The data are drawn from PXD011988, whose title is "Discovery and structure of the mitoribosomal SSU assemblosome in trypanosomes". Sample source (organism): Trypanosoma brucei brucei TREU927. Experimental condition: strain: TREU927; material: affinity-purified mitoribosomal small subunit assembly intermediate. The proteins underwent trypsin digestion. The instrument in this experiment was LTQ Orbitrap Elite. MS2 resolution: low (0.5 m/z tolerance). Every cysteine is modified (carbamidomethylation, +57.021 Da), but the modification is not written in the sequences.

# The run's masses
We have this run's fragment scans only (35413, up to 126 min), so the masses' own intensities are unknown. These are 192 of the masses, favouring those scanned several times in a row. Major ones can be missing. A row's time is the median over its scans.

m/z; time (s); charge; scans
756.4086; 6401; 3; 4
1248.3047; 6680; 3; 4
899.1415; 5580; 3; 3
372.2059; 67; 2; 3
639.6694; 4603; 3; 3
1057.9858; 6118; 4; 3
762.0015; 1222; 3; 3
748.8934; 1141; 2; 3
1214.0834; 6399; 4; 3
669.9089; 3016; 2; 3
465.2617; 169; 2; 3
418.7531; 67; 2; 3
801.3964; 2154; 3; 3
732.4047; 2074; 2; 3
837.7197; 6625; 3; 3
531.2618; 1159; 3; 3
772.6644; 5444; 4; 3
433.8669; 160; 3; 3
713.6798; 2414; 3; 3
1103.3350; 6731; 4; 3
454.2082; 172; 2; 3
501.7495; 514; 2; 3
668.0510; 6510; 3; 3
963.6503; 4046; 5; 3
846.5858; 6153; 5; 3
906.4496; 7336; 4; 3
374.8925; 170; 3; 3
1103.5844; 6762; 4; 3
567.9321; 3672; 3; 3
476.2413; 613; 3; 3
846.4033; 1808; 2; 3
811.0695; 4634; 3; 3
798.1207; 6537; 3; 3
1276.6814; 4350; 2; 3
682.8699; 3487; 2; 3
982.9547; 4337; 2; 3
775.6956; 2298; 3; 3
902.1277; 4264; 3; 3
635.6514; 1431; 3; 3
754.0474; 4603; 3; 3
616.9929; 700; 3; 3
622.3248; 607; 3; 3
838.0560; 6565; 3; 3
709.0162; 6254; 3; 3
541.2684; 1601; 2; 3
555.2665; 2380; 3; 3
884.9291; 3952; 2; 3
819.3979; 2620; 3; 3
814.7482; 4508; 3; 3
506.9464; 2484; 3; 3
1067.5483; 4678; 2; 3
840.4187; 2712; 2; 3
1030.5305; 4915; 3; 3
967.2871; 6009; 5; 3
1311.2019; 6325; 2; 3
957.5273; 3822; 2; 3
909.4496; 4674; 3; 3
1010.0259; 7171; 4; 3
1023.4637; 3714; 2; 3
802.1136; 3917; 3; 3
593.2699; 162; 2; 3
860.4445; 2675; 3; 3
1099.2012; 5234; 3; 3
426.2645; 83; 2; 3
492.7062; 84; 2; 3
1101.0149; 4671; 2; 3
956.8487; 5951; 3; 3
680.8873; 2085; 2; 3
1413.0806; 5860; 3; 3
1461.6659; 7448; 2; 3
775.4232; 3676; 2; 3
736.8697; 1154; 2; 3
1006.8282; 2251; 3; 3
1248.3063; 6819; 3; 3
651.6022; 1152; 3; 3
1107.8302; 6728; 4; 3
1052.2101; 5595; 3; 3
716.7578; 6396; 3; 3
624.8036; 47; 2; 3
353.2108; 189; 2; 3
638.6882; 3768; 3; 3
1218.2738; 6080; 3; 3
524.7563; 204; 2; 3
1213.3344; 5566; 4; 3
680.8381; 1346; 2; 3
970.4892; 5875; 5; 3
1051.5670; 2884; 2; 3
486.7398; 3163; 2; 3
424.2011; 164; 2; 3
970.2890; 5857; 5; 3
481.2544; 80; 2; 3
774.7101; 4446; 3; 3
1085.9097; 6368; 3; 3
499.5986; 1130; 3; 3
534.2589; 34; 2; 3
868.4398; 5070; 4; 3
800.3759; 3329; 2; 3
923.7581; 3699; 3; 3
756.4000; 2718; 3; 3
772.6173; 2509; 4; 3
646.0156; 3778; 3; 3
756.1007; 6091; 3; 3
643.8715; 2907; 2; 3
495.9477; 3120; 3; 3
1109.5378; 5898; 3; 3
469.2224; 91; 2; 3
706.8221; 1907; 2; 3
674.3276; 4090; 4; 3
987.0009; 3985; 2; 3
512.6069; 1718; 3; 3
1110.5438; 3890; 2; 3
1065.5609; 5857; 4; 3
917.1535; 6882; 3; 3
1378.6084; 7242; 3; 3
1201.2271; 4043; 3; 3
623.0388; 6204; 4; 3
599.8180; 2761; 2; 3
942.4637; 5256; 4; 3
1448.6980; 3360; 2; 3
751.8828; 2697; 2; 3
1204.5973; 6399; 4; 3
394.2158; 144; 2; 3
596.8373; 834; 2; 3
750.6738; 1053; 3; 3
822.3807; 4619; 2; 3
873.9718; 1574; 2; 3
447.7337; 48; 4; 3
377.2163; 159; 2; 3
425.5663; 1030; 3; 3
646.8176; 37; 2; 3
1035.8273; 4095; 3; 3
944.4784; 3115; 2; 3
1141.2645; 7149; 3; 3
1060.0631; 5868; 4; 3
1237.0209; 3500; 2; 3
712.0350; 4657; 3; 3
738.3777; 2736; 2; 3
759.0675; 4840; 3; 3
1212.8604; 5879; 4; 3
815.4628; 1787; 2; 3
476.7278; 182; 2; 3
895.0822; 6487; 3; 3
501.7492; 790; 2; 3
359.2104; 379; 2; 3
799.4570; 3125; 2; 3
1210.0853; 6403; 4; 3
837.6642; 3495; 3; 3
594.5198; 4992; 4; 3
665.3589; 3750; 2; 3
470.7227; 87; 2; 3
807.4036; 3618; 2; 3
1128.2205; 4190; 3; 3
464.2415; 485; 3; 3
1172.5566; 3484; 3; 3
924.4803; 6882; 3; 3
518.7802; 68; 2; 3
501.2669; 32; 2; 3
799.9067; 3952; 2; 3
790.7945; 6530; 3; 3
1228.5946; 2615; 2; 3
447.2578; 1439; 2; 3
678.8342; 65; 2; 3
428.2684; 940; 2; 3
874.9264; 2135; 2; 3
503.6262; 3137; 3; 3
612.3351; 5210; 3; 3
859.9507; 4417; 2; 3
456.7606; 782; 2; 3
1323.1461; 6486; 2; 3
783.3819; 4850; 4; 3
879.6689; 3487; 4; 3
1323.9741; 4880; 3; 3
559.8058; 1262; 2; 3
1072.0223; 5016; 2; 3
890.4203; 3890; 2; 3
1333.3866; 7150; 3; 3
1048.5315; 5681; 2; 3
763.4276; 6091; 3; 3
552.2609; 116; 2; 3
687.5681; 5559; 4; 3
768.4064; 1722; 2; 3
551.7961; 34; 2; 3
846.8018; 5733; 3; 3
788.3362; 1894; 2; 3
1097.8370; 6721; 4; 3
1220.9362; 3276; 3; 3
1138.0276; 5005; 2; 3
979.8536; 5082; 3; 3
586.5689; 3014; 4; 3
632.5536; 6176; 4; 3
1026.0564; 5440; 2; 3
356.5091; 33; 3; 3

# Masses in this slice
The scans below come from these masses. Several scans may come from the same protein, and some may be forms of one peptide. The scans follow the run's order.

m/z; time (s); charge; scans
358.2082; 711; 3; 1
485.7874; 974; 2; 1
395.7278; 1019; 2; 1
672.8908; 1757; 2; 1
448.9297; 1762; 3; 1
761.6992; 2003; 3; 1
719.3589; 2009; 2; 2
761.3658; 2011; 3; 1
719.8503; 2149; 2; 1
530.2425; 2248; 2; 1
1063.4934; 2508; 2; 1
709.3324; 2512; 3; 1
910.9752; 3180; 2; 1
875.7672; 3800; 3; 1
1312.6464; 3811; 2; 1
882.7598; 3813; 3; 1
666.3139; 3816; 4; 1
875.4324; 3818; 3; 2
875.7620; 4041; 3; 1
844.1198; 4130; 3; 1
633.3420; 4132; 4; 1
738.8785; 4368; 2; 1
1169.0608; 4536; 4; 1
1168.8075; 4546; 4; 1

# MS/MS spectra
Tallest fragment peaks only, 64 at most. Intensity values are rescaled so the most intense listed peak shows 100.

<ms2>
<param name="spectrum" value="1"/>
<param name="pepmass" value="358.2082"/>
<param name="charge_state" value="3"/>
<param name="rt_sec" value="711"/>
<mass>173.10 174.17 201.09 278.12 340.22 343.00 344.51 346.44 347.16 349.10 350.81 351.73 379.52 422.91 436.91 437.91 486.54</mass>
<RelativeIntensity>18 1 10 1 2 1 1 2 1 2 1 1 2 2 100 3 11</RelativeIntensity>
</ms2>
Peak annotations: y6 2+ at 379.52, y7 2+ at 436.91, y8 2+ at 486.54, b2 at 201.09, a2 at 173.10
First choice: TVDRLDVVR
Confidence: 99%
From: tRNA pseudouridine synthase A-like protein (Tb10.61.0690, Q387U9)

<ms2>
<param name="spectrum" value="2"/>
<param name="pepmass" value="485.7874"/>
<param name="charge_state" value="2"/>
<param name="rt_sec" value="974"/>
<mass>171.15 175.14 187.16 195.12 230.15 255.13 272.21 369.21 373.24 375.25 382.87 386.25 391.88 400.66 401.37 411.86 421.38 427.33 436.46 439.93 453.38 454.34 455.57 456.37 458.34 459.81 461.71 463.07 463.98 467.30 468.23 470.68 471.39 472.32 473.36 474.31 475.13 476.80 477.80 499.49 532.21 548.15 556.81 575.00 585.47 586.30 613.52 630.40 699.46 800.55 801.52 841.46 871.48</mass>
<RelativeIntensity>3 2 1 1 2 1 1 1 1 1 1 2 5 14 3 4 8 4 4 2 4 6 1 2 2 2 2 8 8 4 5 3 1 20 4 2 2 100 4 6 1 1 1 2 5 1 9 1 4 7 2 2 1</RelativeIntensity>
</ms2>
Peak annotations: y4 at 472.32, y5 at 585.47, y6 at 699.46, y7 at 800.55, y7 2+ at 400.66, y8 2+ at 436.46, b2 at 171.15, b5 at 499.49, y4-H2O at 454.34, prec-H2O 2+ at 476.80, y4 13C at 473.36, y5 13C at 586.30, y7 13C at 801.52
First choice: VATNLPTVR
Confidence: 99%
From: tRNA pseudouridine synthase A-like protein (Tb10.61.0690, Q387U9)

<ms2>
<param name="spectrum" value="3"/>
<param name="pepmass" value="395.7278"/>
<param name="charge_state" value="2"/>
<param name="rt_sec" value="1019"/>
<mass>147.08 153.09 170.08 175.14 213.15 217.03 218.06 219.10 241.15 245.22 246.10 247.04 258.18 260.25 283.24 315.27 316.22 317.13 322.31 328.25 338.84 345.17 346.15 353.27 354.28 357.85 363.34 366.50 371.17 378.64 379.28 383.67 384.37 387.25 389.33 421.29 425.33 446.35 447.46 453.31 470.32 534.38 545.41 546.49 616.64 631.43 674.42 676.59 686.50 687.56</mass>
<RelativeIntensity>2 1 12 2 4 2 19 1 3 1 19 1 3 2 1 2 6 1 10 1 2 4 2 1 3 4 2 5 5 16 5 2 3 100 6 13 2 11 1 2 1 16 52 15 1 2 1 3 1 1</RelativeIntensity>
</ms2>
Peak annotations: y1 at 147.08, y4 at 446.35, y5 at 545.41, y6 at 676.59, b2 at 246.10, b3 at 345.17, a2 at 218.06, y4 13C at 447.46, y5 13C at 546.49
First choice: NMVSVLK
Confidence: 90%
From: tRNA pseudouridine synthase A-like protein (Tb10.61.0690, Q387U9)

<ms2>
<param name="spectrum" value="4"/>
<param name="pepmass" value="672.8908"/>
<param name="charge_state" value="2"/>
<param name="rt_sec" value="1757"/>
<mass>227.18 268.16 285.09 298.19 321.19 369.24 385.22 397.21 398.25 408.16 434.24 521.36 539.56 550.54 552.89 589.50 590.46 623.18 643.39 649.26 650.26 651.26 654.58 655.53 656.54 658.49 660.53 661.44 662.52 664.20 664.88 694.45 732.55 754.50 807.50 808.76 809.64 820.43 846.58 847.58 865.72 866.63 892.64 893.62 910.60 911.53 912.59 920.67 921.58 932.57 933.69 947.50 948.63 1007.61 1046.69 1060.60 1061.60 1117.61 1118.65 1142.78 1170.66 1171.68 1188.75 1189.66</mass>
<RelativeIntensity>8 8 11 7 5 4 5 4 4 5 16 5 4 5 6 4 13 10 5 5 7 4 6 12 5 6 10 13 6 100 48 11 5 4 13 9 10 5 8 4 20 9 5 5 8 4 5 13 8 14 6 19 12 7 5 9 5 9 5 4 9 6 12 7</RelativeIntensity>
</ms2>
Peak annotations: y8 at 932.57, y9 at 1060.60, y10 at 1188.75, b2 at 285.09, b6 at 694.45, b7 at 807.50, b8 at 920.67, b9 at 1007.61, b10 at 1170.66, y2-NH3 at 321.19, y3-NH3 at 408.16, y4-NH3 at 521.36, b2-NH3 at 268.16, a3 at 385.22, a8 at 892.64, a10 at 1142.78, prec-H2O 2+ at 664.20, b8 13C at 921.58, y8 13C at 933.69, y9 13C at 1061.60, y10 13C at 1189.66
First choice: RQQPLAILSYR
Confidence: 99%
From: tRNA pseudouridine synthase A-like protein (Tb10.61.0690, Q387U9)

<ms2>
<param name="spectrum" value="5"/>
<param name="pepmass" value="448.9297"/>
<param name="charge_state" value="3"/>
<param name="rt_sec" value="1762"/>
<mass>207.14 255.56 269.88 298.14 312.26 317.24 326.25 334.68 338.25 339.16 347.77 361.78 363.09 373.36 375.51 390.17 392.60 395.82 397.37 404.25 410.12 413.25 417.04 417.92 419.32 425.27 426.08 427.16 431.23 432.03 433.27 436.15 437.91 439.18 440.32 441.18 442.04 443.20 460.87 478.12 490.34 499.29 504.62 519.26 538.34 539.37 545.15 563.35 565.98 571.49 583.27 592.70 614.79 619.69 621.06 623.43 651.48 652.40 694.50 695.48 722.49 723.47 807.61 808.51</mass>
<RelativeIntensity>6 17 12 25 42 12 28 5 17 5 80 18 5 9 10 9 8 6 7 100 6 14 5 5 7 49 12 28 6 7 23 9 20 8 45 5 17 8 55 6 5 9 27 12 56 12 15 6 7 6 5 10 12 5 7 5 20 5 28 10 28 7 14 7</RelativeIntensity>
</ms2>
Peak annotations: y2 at 338.25, y3 at 425.27, y4 at 538.34, y4 2+ at 269.88, y5 at 651.48, y5 2+ at 326.25, y6 at 722.49, y6 2+ at 361.78, b3 at 413.25, b3 2+ at 207.14, b5 at 623.43, b5 2+ at 312.26, b6 at 694.50, b6 2+ at 347.77, b7 at 807.61, b7 2+ at 404.25, b8 2+ at 460.87, b9 2+ at 504.62, y3 13C at 426.08, y4 13C at 539.37, y5 13C at 652.40, b6 13C at 695.48, y6 13C at 723.47, b7 13C at 808.51
First choice: RQQPLAILSYR
Confidence: 99%
From: tRNA pseudouridine synthase A-like protein (Tb10.61.0690, Q387U9)

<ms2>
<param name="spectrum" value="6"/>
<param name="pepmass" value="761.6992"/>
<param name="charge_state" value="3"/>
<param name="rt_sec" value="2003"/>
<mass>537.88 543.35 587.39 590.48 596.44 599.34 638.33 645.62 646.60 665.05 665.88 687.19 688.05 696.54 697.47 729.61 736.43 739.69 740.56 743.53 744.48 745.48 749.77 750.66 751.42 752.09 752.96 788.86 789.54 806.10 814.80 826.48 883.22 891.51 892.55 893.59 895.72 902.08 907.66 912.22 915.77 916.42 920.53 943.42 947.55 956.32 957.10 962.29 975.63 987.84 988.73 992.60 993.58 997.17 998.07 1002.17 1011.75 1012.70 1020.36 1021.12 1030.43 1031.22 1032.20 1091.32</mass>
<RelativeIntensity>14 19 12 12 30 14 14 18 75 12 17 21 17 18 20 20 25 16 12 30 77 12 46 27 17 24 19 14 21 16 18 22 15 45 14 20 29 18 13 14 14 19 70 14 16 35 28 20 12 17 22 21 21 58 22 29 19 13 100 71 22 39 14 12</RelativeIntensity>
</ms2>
Peak annotations: nothing assigned
First choice: no reliable match

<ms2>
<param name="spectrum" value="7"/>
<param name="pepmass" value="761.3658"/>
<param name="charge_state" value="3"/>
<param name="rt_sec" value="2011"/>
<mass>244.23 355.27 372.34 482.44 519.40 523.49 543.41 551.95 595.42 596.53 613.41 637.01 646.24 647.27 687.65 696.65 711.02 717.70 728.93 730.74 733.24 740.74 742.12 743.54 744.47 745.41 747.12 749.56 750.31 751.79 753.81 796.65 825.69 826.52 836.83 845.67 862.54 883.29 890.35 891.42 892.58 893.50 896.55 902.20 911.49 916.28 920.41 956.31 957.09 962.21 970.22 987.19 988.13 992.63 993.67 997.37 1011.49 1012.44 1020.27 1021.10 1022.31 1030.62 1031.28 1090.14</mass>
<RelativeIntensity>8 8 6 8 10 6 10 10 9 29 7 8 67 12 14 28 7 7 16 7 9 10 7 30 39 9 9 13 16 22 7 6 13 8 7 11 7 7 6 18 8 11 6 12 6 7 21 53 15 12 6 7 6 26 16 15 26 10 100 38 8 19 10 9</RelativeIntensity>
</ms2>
Peak annotations: y2 at 244.23, y3 at 372.34, y4 at 519.40, y7 at 891.42, y17 2+ at 883.29, b13 2+ at 596.53, b14 2+ at 646.24, b15 2+ at 696.65, b17 2+ at 825.69, b19 2+ at 956.31, b20 2+ at 1020.27, y3-NH3 at 355.27, b12-H2O 2+ at 551.95, b14-H2O 2+ at 637.01, y19 2+ or y8 at 992.63, y7 13C at 892.58
First choice: RAAMSPGGFSTGAVTEENFQPK
Confidence: 90%
From: tRNA pseudouridine synthase A-like protein (Tb10.61.0690, Q387U9)

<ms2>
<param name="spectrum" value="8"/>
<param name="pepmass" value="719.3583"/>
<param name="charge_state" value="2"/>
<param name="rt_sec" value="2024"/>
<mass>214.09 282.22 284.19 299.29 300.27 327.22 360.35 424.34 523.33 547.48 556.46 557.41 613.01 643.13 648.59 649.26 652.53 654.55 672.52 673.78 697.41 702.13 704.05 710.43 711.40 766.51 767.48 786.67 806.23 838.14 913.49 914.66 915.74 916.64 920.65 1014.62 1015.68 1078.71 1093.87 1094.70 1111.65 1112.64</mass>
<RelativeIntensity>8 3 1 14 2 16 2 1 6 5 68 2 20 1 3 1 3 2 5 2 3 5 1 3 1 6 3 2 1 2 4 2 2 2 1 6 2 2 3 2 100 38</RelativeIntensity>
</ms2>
Peak annotations: y3 at 360.35, y4 at 523.33, y5 at 652.53, y6 at 766.51, y7 at 913.49, y8 at 1014.62, y9 at 1111.65, y9 2+ at 556.46, y10 2+ at 613.01, y11 2+ at 648.59, b3 at 214.09, b4 at 327.22, b7 at 672.52, b8 at 786.67, b9 at 915.74, b10 at 1078.71, y9-H2O 2+ at 547.48, b7-H2O at 654.55, a4 at 299.29, prec-H2O 2+ at 710.43, y6 13C at 767.48, y7 13C at 914.66, b9 13C at 916.64, y8 13C at 1015.68, y9 13C at 1112.64
First choice: AAALPTFNEYGQR
Confidence: 99%
From: tRNA pseudouridine synthase A-like protein (Tb10.61.0690, Q387U9)

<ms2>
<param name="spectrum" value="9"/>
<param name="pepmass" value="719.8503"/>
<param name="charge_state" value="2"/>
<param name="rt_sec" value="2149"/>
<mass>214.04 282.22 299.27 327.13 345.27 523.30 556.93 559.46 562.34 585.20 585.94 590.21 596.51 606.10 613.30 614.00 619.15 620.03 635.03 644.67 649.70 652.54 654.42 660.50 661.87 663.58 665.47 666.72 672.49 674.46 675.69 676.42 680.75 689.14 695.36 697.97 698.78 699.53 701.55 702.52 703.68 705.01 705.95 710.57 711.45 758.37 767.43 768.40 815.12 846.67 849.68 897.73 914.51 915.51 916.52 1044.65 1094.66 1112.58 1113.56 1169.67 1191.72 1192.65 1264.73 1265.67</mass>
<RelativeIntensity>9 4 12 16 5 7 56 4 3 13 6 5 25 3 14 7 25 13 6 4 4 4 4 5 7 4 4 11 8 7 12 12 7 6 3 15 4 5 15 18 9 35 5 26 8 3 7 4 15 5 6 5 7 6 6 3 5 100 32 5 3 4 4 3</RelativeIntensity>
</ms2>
Compared with scan 8, this peptide measures about 0.98 Da heavier. Shared peaks include scan 8's b3, b4, b7, y4, y5, y9 2+ and y10 2+.
Peak annotations: y4 at 523.30, y5 at 652.54, y6 at 767.43, y7 at 914.51, y9 at 1112.58, y9 2+ at 556.93, y10 2+ at 613.30, b3 at 214.04, b4 at 327.13, b7 at 672.49, b12 at 1264.73, y9-H2O at 1094.66, y12-H2O 2+ at 675.69, b7-H2O at 654.42, a4 at 299.27, y6 13C at 768.40, y9 13C at 1113.56, b12 13C at 1265.67
First choice: AAALPTFN(+0.98)EYGQR
Confidence: 90%
From: tRNA pseudouridine synthase A-like protein (Tb10.61.0690, Q387U9)

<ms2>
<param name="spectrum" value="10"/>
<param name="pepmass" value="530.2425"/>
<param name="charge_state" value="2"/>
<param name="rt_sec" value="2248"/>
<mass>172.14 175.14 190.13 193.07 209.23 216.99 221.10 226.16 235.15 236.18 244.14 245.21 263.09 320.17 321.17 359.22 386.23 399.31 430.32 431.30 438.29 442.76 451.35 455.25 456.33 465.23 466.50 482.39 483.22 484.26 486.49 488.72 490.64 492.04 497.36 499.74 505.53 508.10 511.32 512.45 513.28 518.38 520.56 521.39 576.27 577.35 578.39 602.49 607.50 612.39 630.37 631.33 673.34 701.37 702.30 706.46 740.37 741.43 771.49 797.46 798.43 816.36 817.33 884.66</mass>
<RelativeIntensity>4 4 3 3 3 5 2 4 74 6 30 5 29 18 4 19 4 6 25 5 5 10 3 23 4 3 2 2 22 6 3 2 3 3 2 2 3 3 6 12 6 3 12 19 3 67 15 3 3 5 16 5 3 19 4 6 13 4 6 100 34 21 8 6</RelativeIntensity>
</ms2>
Peak annotations: y2 at 244.14, y3 at 359.22, y4 at 430.32, y5 at 577.35, y6 at 740.37, y7 at 797.46, b2 at 263.09, b3 at 320.17, b4 at 483.22, b5 at 630.37, b6 at 701.37, b7 at 816.36, y2-H2O at 226.16, b4-H2O at 465.23, a2 at 235.15, a4 at 455.25, a6 at 673.34, prec-H2O 2+ at 521.39, y4 13C at 431.30, b4 13C at 484.26, y5 13C at 578.39, b5 13C at 631.33, b6 13C at 702.30, y6 13C at 741.43, y7 13C at 798.43, b7 13C at 817.33
First choice: DFGYFADPK
Confidence: 99%
From: tRNA pseudouridine synthase A-like protein (Tb10.61.0690, Q387U9)

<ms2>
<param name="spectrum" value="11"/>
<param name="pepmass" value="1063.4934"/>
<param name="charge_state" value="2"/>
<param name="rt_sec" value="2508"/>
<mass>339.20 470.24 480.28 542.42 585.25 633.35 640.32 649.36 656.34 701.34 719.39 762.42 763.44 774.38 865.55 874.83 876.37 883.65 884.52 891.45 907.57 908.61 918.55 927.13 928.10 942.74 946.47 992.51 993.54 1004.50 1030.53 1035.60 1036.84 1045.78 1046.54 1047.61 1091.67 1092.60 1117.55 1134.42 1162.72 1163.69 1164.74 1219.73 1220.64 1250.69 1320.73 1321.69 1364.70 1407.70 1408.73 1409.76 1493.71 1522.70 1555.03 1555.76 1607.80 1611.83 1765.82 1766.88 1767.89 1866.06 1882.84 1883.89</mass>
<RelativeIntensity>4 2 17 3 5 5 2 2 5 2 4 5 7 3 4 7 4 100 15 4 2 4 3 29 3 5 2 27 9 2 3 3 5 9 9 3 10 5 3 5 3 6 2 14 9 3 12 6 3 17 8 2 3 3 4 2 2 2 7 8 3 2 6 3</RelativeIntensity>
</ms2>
Peak annotations: y5 at 633.35, y6 at 762.42, y7 at 891.45, y8 at 992.51, y9 at 1091.67, y10 at 1162.72, y11 at 1219.73, y12 at 1320.73, y13 at 1407.70, y15 at 1611.83, y17 at 1765.82, y17 2+ at 883.65, y18 2+ at 927.13, b8 at 719.39, b10 at 907.57, b12 at 1035.60, b13 at 1134.42, b15 at 1364.70, b16 at 1493.71, b17 at 1607.80, b19 at 1882.84, b8-H2O at 701.34, b11-H2O at 946.47, y8 13C at 993.54, y9 13C at 1092.60, y11 13C at 1220.64, y12 13C at 1321.69, y13 13C at 1408.73, y17 13C at 1766.88, b19 13C at 1883.89
First choice: AAMSPGGFSTGAVTEENFQPK
Confidence: 99%
From: tRNA pseudouridine synthase A-like protein (Tb10.61.0690, Q387U9)

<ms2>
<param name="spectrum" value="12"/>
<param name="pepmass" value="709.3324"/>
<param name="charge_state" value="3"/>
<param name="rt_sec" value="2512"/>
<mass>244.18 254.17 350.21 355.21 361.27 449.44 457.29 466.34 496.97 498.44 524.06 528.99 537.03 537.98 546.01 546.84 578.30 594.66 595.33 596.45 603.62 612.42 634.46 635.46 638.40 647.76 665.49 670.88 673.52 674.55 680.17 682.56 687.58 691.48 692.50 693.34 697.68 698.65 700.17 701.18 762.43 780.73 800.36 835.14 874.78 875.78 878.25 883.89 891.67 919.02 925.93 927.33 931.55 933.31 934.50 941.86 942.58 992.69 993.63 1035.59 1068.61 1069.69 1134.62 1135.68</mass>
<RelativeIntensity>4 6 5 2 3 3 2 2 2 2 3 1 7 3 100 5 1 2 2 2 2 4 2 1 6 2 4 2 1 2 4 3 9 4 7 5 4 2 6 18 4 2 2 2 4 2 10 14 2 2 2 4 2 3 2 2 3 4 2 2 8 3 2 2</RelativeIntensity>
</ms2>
Peak annotations: y2 at 244.18, y6 at 762.43, y9 2+ at 546.01, y17 2+ at 883.89, b4 at 361.27, b18 2+ at 878.25, b8-H2O at 701.18
First choice: AAMSPGGFSTGAVTEENFQPK
Confidence: 90%
From: tRNA pseudouridine synthase A-like protein (Tb10.61.0690, Q387U9)

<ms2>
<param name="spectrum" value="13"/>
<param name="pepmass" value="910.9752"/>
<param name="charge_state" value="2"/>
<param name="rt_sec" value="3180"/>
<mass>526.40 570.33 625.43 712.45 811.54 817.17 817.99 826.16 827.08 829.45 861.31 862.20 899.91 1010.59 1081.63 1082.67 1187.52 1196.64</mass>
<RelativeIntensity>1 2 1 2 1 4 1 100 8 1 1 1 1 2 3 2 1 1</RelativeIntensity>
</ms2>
Peak annotations: y4 at 526.40, y14 2+ at 826.16, b6 at 625.43, b8 at 811.54, y14-H2O 2+ at 817.17
First choice: VAPPLFDAGLQWHVDR
Confidence: 90%
From: tRNA pseudouridine synthase A-like protein (Tb10.61.0690, Q387U9)

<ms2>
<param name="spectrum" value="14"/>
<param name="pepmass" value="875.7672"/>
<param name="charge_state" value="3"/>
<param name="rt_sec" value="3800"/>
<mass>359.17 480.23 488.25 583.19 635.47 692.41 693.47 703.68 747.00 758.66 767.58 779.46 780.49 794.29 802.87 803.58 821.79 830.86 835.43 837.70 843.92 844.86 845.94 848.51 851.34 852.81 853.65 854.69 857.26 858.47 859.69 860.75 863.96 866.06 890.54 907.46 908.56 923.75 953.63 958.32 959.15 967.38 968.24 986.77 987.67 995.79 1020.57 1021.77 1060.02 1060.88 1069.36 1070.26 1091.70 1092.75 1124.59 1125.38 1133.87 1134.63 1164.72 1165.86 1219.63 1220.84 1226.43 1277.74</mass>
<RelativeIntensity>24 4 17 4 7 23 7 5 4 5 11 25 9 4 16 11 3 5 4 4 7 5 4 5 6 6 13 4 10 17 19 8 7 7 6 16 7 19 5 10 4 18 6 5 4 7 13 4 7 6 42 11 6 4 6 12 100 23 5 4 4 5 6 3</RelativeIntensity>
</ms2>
Peak annotations: y3 at 359.17, y4 at 488.25, y5 at 635.47, y6 at 692.41, y7 at 779.46, y8 at 907.46, y9 at 1020.57, y10 at 1091.70, y11 at 1219.63, b11 at 1164.72, b12 at 1277.74, b14 2+ at 767.58, b15 2+ at 802.87, b16 2+ at 859.69, b17 2+ at 923.75, b18 2+ at 967.38, b19 2+ at 995.79, b20 2+ at 1069.36, b21 2+ at 1133.87, y7 13C at 780.49, y8 13C at 908.56, y9 13C at 1021.77, y10 13C at 1092.75, b11 13C at 1165.86
First choice: AAGHGLWNDLELQQALQSGFEPSR selected as M+1
Confidence: 75%
From: tRNA pseudouridine synthase A-like protein (Tb10.61.0690, Q387U9), if the peptide is right

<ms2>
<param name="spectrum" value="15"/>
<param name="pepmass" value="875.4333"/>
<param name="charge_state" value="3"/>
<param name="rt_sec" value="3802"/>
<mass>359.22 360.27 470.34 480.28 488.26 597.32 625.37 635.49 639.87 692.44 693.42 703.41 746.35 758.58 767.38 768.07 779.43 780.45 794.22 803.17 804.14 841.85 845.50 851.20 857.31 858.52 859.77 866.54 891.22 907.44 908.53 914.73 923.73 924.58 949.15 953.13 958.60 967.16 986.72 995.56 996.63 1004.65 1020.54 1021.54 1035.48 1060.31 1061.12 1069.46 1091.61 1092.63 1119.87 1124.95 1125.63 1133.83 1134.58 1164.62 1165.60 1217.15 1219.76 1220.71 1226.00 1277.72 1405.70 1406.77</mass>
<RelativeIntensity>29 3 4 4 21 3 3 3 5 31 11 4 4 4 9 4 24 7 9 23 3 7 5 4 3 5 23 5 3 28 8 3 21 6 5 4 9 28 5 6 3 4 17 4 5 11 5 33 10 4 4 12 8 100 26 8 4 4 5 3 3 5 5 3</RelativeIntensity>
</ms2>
Peak annotations: y3 at 359.22, y4 at 488.26, y5 at 635.49, y6 at 692.44, y7 at 779.43, y8 at 907.44, y9 at 1020.54, y10 at 1091.61, y11 at 1219.76, b10 at 1035.48, b11 at 1164.62, b12 at 1277.72, b13 at 1405.70, b13 2+ at 703.41, b14 2+ at 767.38, b15 2+ at 803.17, b16 2+ at 859.77, b17 2+ at 923.73, b18 2+ at 967.16, b19 2+ at 995.56, b20 2+ at 1069.46, b21 2+ at 1133.83, y4-H2O at 470.34, b15-H2O 2+ at 794.22, y3 13C at 360.27, y7 13C at 780.45, y8 13C at 908.53, y9 13C at 1021.54, y10 13C at 1092.63, b11 13C at 1165.60, y11 13C at 1220.71, b13 13C at 1406.77
First choice: AAGHGLWNDLELQQALQSGFEPSR
Confidence: 99%
From: tRNA pseudouridine synthase A-like protein (Tb10.61.0690, Q387U9)

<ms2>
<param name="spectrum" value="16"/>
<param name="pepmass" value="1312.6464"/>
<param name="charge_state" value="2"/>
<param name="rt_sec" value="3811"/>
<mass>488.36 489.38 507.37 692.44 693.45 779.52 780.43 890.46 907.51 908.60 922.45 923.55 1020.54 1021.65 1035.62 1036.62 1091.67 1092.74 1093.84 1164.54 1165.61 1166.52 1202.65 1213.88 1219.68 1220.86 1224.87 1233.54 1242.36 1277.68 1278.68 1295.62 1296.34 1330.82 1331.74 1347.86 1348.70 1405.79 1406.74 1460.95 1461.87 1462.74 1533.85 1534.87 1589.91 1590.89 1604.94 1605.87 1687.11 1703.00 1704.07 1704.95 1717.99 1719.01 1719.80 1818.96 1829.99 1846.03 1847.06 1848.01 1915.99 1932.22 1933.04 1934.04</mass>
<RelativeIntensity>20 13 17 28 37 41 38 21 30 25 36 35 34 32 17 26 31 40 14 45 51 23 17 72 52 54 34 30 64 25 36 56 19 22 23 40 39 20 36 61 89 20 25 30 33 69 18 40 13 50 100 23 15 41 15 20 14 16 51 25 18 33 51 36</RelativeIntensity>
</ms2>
Same neutral mass as scan 15, at another charge and at about the same time. Shared peaks include scan 15's b13, y4, y6, y7, y8, y9, y10 and y11.
Peak annotations: y4 at 488.36, y6 at 692.44, y7 at 779.52, y8 at 907.51, y9 at 1020.54, y10 at 1091.67, y11 at 1219.68, y12 at 1347.86, y13 at 1460.95, y14 at 1589.91, y15 at 1703.00, y17 at 1932.22, b6 at 507.37, b7 at 693.45, b9 at 922.45, b10 at 1035.62, b11 at 1164.54, b12 at 1277.68, b13 at 1405.79, b14 at 1533.85, b15 at 1604.94, b16 at 1717.99, b17 at 1846.03, b18 at 1933.04, y8-NH3 at 890.46, y11-NH3 at 1202.65, y12-NH3 at 1330.82, b18-NH3 at 1915.99, y12 13C at 1348.70, b14 13C at 1534.87, b18 13C at 1934.04
First choice: AAGHGLWNDLELQQALQSGFEPSR
Confidence: 99%
From: tRNA pseudouridine synthase A-like protein (Tb10.61.0690, Q387U9)

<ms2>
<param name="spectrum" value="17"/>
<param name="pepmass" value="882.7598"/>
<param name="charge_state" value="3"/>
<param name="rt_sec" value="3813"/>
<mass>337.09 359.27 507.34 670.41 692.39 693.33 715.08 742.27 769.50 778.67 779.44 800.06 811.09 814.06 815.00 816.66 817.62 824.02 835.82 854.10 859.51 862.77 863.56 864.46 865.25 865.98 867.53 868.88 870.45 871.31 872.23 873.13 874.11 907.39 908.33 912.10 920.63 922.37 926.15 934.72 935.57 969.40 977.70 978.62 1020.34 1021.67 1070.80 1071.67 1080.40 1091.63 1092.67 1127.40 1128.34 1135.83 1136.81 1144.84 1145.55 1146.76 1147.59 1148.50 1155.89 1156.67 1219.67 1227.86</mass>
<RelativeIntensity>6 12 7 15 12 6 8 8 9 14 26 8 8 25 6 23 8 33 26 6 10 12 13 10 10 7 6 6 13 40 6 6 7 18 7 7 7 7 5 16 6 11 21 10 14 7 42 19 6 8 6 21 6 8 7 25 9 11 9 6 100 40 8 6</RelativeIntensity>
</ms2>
Relative to scan 16, the neutral mass is about 21.98 Da heavier. The peaks in common include that scan's b6, b9, y6, y7, y8, y10 and y11.
Peak annotations: y3 at 359.27, y6 at 692.39, y7 at 779.44, y8 at 907.39, y10 at 1091.63, y11 at 1219.67, y16 2+ at 920.63, y17 2+ at 977.70, y18 2+ at 1070.80, y19 2+ at 1127.40, y20 2+ at 1155.89, y21 3+ at 816.66, y22 3+ at 835.82, y23 3+ at 859.51, b4 at 337.09, b6 at 507.34, b9 at 922.37, b14 2+ at 778.67, b15 2+ at 814.06, b16 2+ at 870.45, b17 2+ at 934.72, b21 2+ at 1144.84, y20-H2O 2+ at 1146.76, b14-H2O 2+ at 769.50, y8 13C at 908.33, y10 13C at 1092.67
First choice: AAGHGLWNDLELQQALQSGFEPSR, carrying a sodium ion in place of a proton (+21.982 Da) at an undetermined site
Confidence: 90%
From: tRNA pseudouridine synthase A-like protein (Tb10.61.0690, Q387U9)

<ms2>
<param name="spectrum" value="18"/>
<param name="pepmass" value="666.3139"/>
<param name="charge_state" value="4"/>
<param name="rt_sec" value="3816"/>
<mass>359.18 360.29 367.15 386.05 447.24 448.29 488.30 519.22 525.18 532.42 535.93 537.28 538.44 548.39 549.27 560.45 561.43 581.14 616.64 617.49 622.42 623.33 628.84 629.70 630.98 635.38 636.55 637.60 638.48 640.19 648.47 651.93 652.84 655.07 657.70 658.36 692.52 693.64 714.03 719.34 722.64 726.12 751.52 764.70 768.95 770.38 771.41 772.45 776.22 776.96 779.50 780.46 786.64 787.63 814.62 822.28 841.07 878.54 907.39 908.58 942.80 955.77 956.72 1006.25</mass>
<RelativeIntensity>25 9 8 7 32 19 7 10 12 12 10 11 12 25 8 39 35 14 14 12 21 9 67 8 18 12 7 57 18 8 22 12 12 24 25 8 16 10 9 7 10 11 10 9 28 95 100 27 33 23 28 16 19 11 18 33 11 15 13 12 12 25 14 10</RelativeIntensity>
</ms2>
Compared with scan 16, the neutral mass is about 37.95 Da heavier. Shared peaks include that scan's y4, y6, y7 and y8.
Peak annotations: y3 at 359.18, y4 at 488.30, y5 at 635.38, y6 at 692.52, y7 at 779.50, y8 at 907.39, y14 2+ at 814.62, b12 2+ at 658.36, b14 2+ at 786.64, b15 2+ at 822.28, b16 2+ at 878.54, y3 13C at 360.29, y6 13C at 693.64, y7 13C at 780.46
First choice: AAGHGLWNDLELQQALQSGFEPSR, carrying a calcium ion in place of two protons (+37.947 Da) at an undetermined site
Confidence: 90%
From: tRNA pseudouridine synthase A-like protein (Tb10.61.0690, Q387U9)

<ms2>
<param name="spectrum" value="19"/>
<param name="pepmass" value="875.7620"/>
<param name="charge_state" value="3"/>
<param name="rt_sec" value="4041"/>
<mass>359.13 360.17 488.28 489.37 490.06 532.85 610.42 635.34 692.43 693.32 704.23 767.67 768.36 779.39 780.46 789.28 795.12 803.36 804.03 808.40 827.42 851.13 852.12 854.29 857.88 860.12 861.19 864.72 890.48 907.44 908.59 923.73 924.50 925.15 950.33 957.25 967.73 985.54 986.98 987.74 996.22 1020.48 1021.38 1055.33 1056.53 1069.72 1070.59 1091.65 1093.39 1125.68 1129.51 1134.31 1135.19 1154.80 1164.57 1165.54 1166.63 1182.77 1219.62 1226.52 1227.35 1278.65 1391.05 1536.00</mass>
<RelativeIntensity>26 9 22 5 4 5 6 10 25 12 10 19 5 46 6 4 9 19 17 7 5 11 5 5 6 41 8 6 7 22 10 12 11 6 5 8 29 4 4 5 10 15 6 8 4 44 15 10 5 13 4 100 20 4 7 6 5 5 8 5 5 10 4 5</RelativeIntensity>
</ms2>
Against scan 16, the neutral mass is about 0.99 Da heavier. The peaks in common include scan 16's y4, y6, y7, y8, y9, y10 and y11.
Peak annotations: y3 at 359.13, y4 at 488.28, y5 at 635.34, y6 at 692.43, y7 at 779.39, y8 at 907.44, y9 at 1020.48, y10 at 1091.65, y11 at 1219.62, y11 2+ at 610.42, b8 at 808.40, b12 at 1278.65, b13 2+ at 704.23, b14 2+ at 767.67, b15 2+ at 803.36, b16 2+ at 860.12, b18 2+ at 967.73, b19 2+ at 996.22, b20 2+ at 1069.72, b21 2+ at 1134.31, b22 2+ at 1182.77, y8-NH3 at 890.48, b16-H2O 2+ at 851.13, b19-H2O 2+ at 986.98, y3 13C at 360.17, y7 13C at 780.46, y8 13C at 908.59, y9 13C at 1021.38
First choice: AAGHGLWN(+0.98)DLELQQALQSGFEPSR
Confidence: 95%
From: tRNA pseudouridine synthase A-like protein (Tb10.61.0690, Q387U9)

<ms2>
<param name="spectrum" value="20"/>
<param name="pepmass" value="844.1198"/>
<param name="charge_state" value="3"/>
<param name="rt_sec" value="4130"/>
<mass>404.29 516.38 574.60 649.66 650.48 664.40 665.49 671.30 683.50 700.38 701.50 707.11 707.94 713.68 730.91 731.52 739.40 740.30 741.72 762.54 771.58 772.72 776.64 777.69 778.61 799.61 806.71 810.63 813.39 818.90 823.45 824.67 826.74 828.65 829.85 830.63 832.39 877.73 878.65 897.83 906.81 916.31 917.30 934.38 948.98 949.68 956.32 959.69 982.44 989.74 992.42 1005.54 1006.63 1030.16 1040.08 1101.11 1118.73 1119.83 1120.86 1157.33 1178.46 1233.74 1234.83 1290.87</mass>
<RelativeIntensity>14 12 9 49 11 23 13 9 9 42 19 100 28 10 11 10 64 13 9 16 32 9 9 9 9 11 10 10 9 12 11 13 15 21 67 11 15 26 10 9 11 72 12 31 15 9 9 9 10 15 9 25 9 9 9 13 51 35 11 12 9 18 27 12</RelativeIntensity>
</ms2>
Peak annotations: y5 at 664.40, y8 at 989.74, y9 at 1118.73, y10 at 1233.74, y15 2+ at 916.31, y17 2+ at 1030.16, b6 at 700.38, b7 at 799.61, b12 2+ at 707.11, b13 2+ at 771.58, b15 2+ at 877.73, b16 2+ at 934.38, b13-H2O 2+ at 762.54, b11 2+ or y16 3+ at 649.66, y5 13C at 665.49, b6 13C at 701.50, y9 13C at 1119.83
First choice: TVDRLDVVRQDDEVLIWFVGR
Confidence: 90%
From: tRNA pseudouridine synthase A-like protein (Tb10.61.0690, Q387U9)

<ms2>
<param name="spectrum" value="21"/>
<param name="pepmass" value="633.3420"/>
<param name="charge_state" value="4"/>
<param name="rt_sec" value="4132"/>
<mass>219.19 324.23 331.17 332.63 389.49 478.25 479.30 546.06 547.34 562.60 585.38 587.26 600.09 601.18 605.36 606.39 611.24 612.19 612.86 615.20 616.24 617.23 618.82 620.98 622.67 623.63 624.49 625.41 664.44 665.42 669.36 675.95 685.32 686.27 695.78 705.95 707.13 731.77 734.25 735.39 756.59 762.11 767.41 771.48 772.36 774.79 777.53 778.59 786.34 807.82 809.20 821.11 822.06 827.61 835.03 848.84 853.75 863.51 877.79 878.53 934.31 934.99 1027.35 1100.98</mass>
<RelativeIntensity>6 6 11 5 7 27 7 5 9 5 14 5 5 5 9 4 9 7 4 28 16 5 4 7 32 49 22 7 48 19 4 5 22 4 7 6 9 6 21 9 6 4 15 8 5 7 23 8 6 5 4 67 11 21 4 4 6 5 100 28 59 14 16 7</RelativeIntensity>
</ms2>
The same neutral mass as scan 20, at another charge and at about the same time. The peaks in common include that scan's b12 2+, b15 2+, b16 2+ and y5.
Peak annotations: y3 at 331.17, y4 at 478.25, y5 at 664.44, y6 at 777.53, y15 3+ at 611.24, b5 at 585.38, b12 2+ at 707.13, b14 2+ at 821.11, b15 2+ at 877.79, b16 2+ at 934.31, b17 2+ at 1027.35, b17 3+ at 685.32, b18 3+ at 734.25, b19 3+ at 767.41, b13 2+ or a7 at 771.48, y4 13C at 479.30, y5 13C at 665.42, y6 13C at 778.59
First choice: TVDRLDVVRQDDEVLIWFVGR
Confidence: 99%
From: tRNA pseudouridine synthase A-like protein (Tb10.61.0690, Q387U9)

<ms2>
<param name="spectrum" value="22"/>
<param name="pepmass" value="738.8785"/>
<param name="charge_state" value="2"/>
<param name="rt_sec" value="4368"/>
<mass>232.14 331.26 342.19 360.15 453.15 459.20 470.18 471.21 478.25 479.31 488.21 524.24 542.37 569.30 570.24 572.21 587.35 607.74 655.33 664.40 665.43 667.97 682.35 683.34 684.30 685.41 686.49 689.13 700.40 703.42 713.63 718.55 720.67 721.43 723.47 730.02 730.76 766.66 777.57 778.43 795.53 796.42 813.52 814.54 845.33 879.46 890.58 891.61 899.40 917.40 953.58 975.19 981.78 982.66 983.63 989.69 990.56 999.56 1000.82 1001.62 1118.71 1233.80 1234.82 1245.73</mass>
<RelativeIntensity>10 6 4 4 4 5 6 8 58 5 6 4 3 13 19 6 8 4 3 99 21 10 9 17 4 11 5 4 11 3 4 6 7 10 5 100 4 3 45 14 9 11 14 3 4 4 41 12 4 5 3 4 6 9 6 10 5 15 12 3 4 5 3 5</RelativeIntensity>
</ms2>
Against scan 20, this peptide measures about 1053.60 Da lighter. Recurring here: scan 20's y5, y8, y9 and y10.
Peak annotations: y2 at 232.14, y4 at 478.25, y5 at 664.40, y6 at 777.57, y7 at 890.58, y8 at 989.69, y9 at 1118.71, y10 at 1233.80, b4 at 488.21, b5 at 587.35, b6 at 700.40, b7 at 813.52, b8 at 999.56, b10 at 1245.73, b3-NH3 at 342.19, b4-H2O at 470.18, b4-NH3 at 471.21, b5-H2O at 569.30, b5-NH3 at 570.24, b6-H2O at 682.35, b6-NH3 at 683.34, b7-H2O at 795.53, b7-NH3 at 796.42, prec-H2O 2+ at 730.02, y4 13C at 479.31, y5 13C at 665.43, b6-NH3 13C at 684.30, y6 13C at 778.43, b7 13C at 814.54, y7 13C at 891.61, y8 13C at 990.56, y10 13C at 1234.82
First choice: QDDEVLIWFVGR
Confidence: 99%
From: tRNA pseudouridine synthase A-like protein (Tb10.61.0690, Q387U9)

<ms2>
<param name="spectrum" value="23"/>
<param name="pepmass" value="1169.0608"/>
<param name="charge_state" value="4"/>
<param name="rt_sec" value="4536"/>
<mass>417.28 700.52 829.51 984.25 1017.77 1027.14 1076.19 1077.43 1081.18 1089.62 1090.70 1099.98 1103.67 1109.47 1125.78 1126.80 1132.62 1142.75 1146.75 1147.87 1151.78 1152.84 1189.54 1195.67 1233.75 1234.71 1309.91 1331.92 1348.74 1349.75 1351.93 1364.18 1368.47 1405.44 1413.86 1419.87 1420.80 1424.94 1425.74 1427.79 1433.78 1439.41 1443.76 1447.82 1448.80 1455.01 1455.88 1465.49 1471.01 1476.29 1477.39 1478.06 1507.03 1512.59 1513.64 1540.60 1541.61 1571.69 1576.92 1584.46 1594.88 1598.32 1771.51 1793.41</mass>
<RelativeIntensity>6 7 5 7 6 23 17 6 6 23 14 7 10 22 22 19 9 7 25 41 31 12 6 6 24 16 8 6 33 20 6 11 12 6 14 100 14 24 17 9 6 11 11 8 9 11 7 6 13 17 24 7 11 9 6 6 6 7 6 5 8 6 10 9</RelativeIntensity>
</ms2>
Peak annotations: y6 at 700.52, y7 at 829.51, y9 at 1089.62, y10 at 1146.75, y11 at 1233.75, y12 at 1348.74, y13 at 1447.82, y14 at 1594.88, y24 2+ at 1424.94, b4 at 417.28, b11 at 1132.62, b13 at 1433.78, b20 2+ at 1151.78, b26 3+ at 1027.14, b27 3+ at 1076.19, y14-H2O at 1576.92, y22-H2O 2+ at 1309.91, b20-H2O 2+ at 1142.75, y9 13C at 1090.70, y11 13C at 1234.71, y12 13C at 1349.75
First choice: FPTAPAYGLTLWDVEYPDQHRDDYVQFVDSGPYEQVNIAR selected as M+1
Confidence: 60%
Competing matches: FPTAPAYGLTLWDVEYPDQ(+0.98)HRDDYVQFVDSGPYEQVNIAR 10%; FPTAPAYGLTLWDVEYPDQHR(+0.98)DDYVQFVDSGPYEQVNIAR 10%; FPTAPAYGLTLWDVEYPDQHRDDYVQ(+0.98)FVDSGPYEQVNIAR 5%
From: tRNA pseudouridine synthase A-like protein (Tb10.61.0690, Q387U9)

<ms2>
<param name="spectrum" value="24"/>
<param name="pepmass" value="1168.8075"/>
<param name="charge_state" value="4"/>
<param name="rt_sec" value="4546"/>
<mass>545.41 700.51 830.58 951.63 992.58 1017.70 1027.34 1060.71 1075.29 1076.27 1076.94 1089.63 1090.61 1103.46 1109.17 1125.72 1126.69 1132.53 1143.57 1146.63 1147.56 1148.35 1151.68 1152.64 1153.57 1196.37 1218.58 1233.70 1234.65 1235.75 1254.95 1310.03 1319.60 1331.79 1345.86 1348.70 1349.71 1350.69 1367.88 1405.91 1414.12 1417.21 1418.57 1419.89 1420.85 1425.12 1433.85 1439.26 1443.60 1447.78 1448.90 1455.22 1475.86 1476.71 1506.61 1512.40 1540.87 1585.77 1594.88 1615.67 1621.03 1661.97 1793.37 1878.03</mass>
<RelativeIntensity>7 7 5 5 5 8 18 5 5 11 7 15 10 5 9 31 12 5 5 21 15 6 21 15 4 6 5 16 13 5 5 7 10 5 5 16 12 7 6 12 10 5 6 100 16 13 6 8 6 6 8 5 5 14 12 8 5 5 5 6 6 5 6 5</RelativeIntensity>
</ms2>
Peak annotations: y6 at 700.51, y8 at 992.58, y9 at 1089.63, y9 2+ at 545.41, y10 at 1146.63, y11 at 1233.70, y12 at 1348.70, y13 at 1447.78, y14 at 1594.88, y21 2+ at 1254.95, y24 2+ at 1425.12, y25 2+ at 1506.61, y31 2+ at 1878.03, b11 at 1132.53, b13 at 1433.85, b15 at 1661.97, b20 2+ at 1151.68, b25 2+ at 1475.86, b27 3+ at 1076.27, b28 3+ at 1109.17, b24-H2O 2+ at 1417.21, a13 at 1405.91, b38 3+ or y38 3+ at 1476.71, y9 13C at 1090.61, y10 13C at 1147.56, y11 13C at 1234.65, y12 13C at 1349.71
First choice: FPTAPAYGLTLWDVEYPDQHRDDYVQFVDSGPYEQVNIAR
Confidence: 90%
From: tRNA pseudouridine synthase A-like protein (Tb10.61.0690, Q387U9)

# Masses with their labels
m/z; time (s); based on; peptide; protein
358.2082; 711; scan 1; TVDRLDVVR; tRNA pseudouridine synthase A-like protein (Q387U9)
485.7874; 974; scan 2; VATNLPTVR; tRNA pseudouridine synthase A-like protein (Q387U9)
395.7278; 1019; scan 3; NMVSVLK; tRNA pseudouridine synthase A-like protein (Q387U9)
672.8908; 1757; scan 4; RQQPLAILSYR; tRNA pseudouridine synthase A-like protein (Q387U9)
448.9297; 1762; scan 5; RQQPLAILSYR; tRNA pseudouridine synthase A-like protein (Q387U9)
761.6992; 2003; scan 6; unlabelled; -
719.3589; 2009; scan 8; AAALPTFNEYGQR; tRNA pseudouridine synthase A-like protein (Q387U9)
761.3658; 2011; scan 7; RAAMSPGGFSTGAVTEENFQPK; tRNA pseudouridine synthase A-like protein (Q387U9)
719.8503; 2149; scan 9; AAALPTFN(+0.98)EYGQR; tRNA pseudouridine synthase A-like protein (Q387U9)
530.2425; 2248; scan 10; DFGYFADPK; tRNA pseudouridine synthase A-like protein (Q387U9)
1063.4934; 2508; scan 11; AAMSPGGFSTGAVTEENFQPK; tRNA pseudouridine synthase A-like protein (Q387U9)
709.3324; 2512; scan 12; AAMSPGGFSTGAVTEENFQPK; tRNA pseudouridine synthase A-like protein (Q387U9)
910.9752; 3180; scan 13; VAPPLFDAGLQWHVDR; tRNA pseudouridine synthase A-like protein (Q387U9)
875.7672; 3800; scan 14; AAGHGLWNDLELQQALQSGFEPSR selected as M+1 (uncertain); tRNA pseudouridine synthase A-like protein (Q387U9), if the peptide is right
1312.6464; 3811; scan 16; AAGHGLWNDLELQQALQSGFEPSR; tRNA pseudouridine synthase A-like protein (Q387U9)
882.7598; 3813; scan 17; AAGHGLWNDLELQQALQSGFEPSR plus a sodium ion in place of a proton (+21.982 Da), site not determined; tRNA pseudouridine synthase A-like protein (Q387U9)
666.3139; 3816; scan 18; AAGHGLWNDLELQQALQSGFEPSR and a calcium ion in place of two protons (+37.947 Da), position not fixed by the fragments; tRNA pseudouridine synthase A-like protein (Q387U9)
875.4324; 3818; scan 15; AAGHGLWNDLELQQALQSGFEPSR; tRNA pseudouridine synthase A-like protein (Q387U9)
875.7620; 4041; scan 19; AAGHGLWN(+0.98)DLELQQALQSGFEPSR; tRNA pseudouridine synthase A-like protein (Q387U9)
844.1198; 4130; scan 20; TVDRLDVVRQDDEVLIWFVGR; tRNA pseudouridine synthase A-like protein (Q387U9)
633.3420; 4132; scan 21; TVDRLDVVRQDDEVLIWFVGR; tRNA pseudouridine synthase A-like protein (Q387U9)
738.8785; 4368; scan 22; QDDEVLIWFVGR; tRNA pseudouridine synthase A-like protein (Q387U9)
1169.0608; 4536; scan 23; FPTAPAYGLTLWDVEYPDQHRDDYVQFVDSGPYEQVNIAR selected as M+1 (modification uncertain); tRNA pseudouridine synthase A-like protein (Q387U9)
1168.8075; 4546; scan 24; FPTAPAYGLTLWDVEYPDQHRDDYVQFVDSGPYEQVNIAR; tRNA pseudouridine synthase A-like protein (Q387U9)

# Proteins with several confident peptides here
- Scans 1, 2, 3, 4, 5, 7, 8, 9, 10, 11, 12, 13, 15, 16, 17, 18, 19, 20, 21, 22, 23 and 24: 13 peptides of tRNA pseudouridine synthase A-like protein (Tb10.61.0690, Q387U9). These scans cover residues 302-312, 338-353, 372-380, 387-408, 436-448, 462-491, 500-530 and 538-577 of its 579 residues. Scan 14 may belong here too.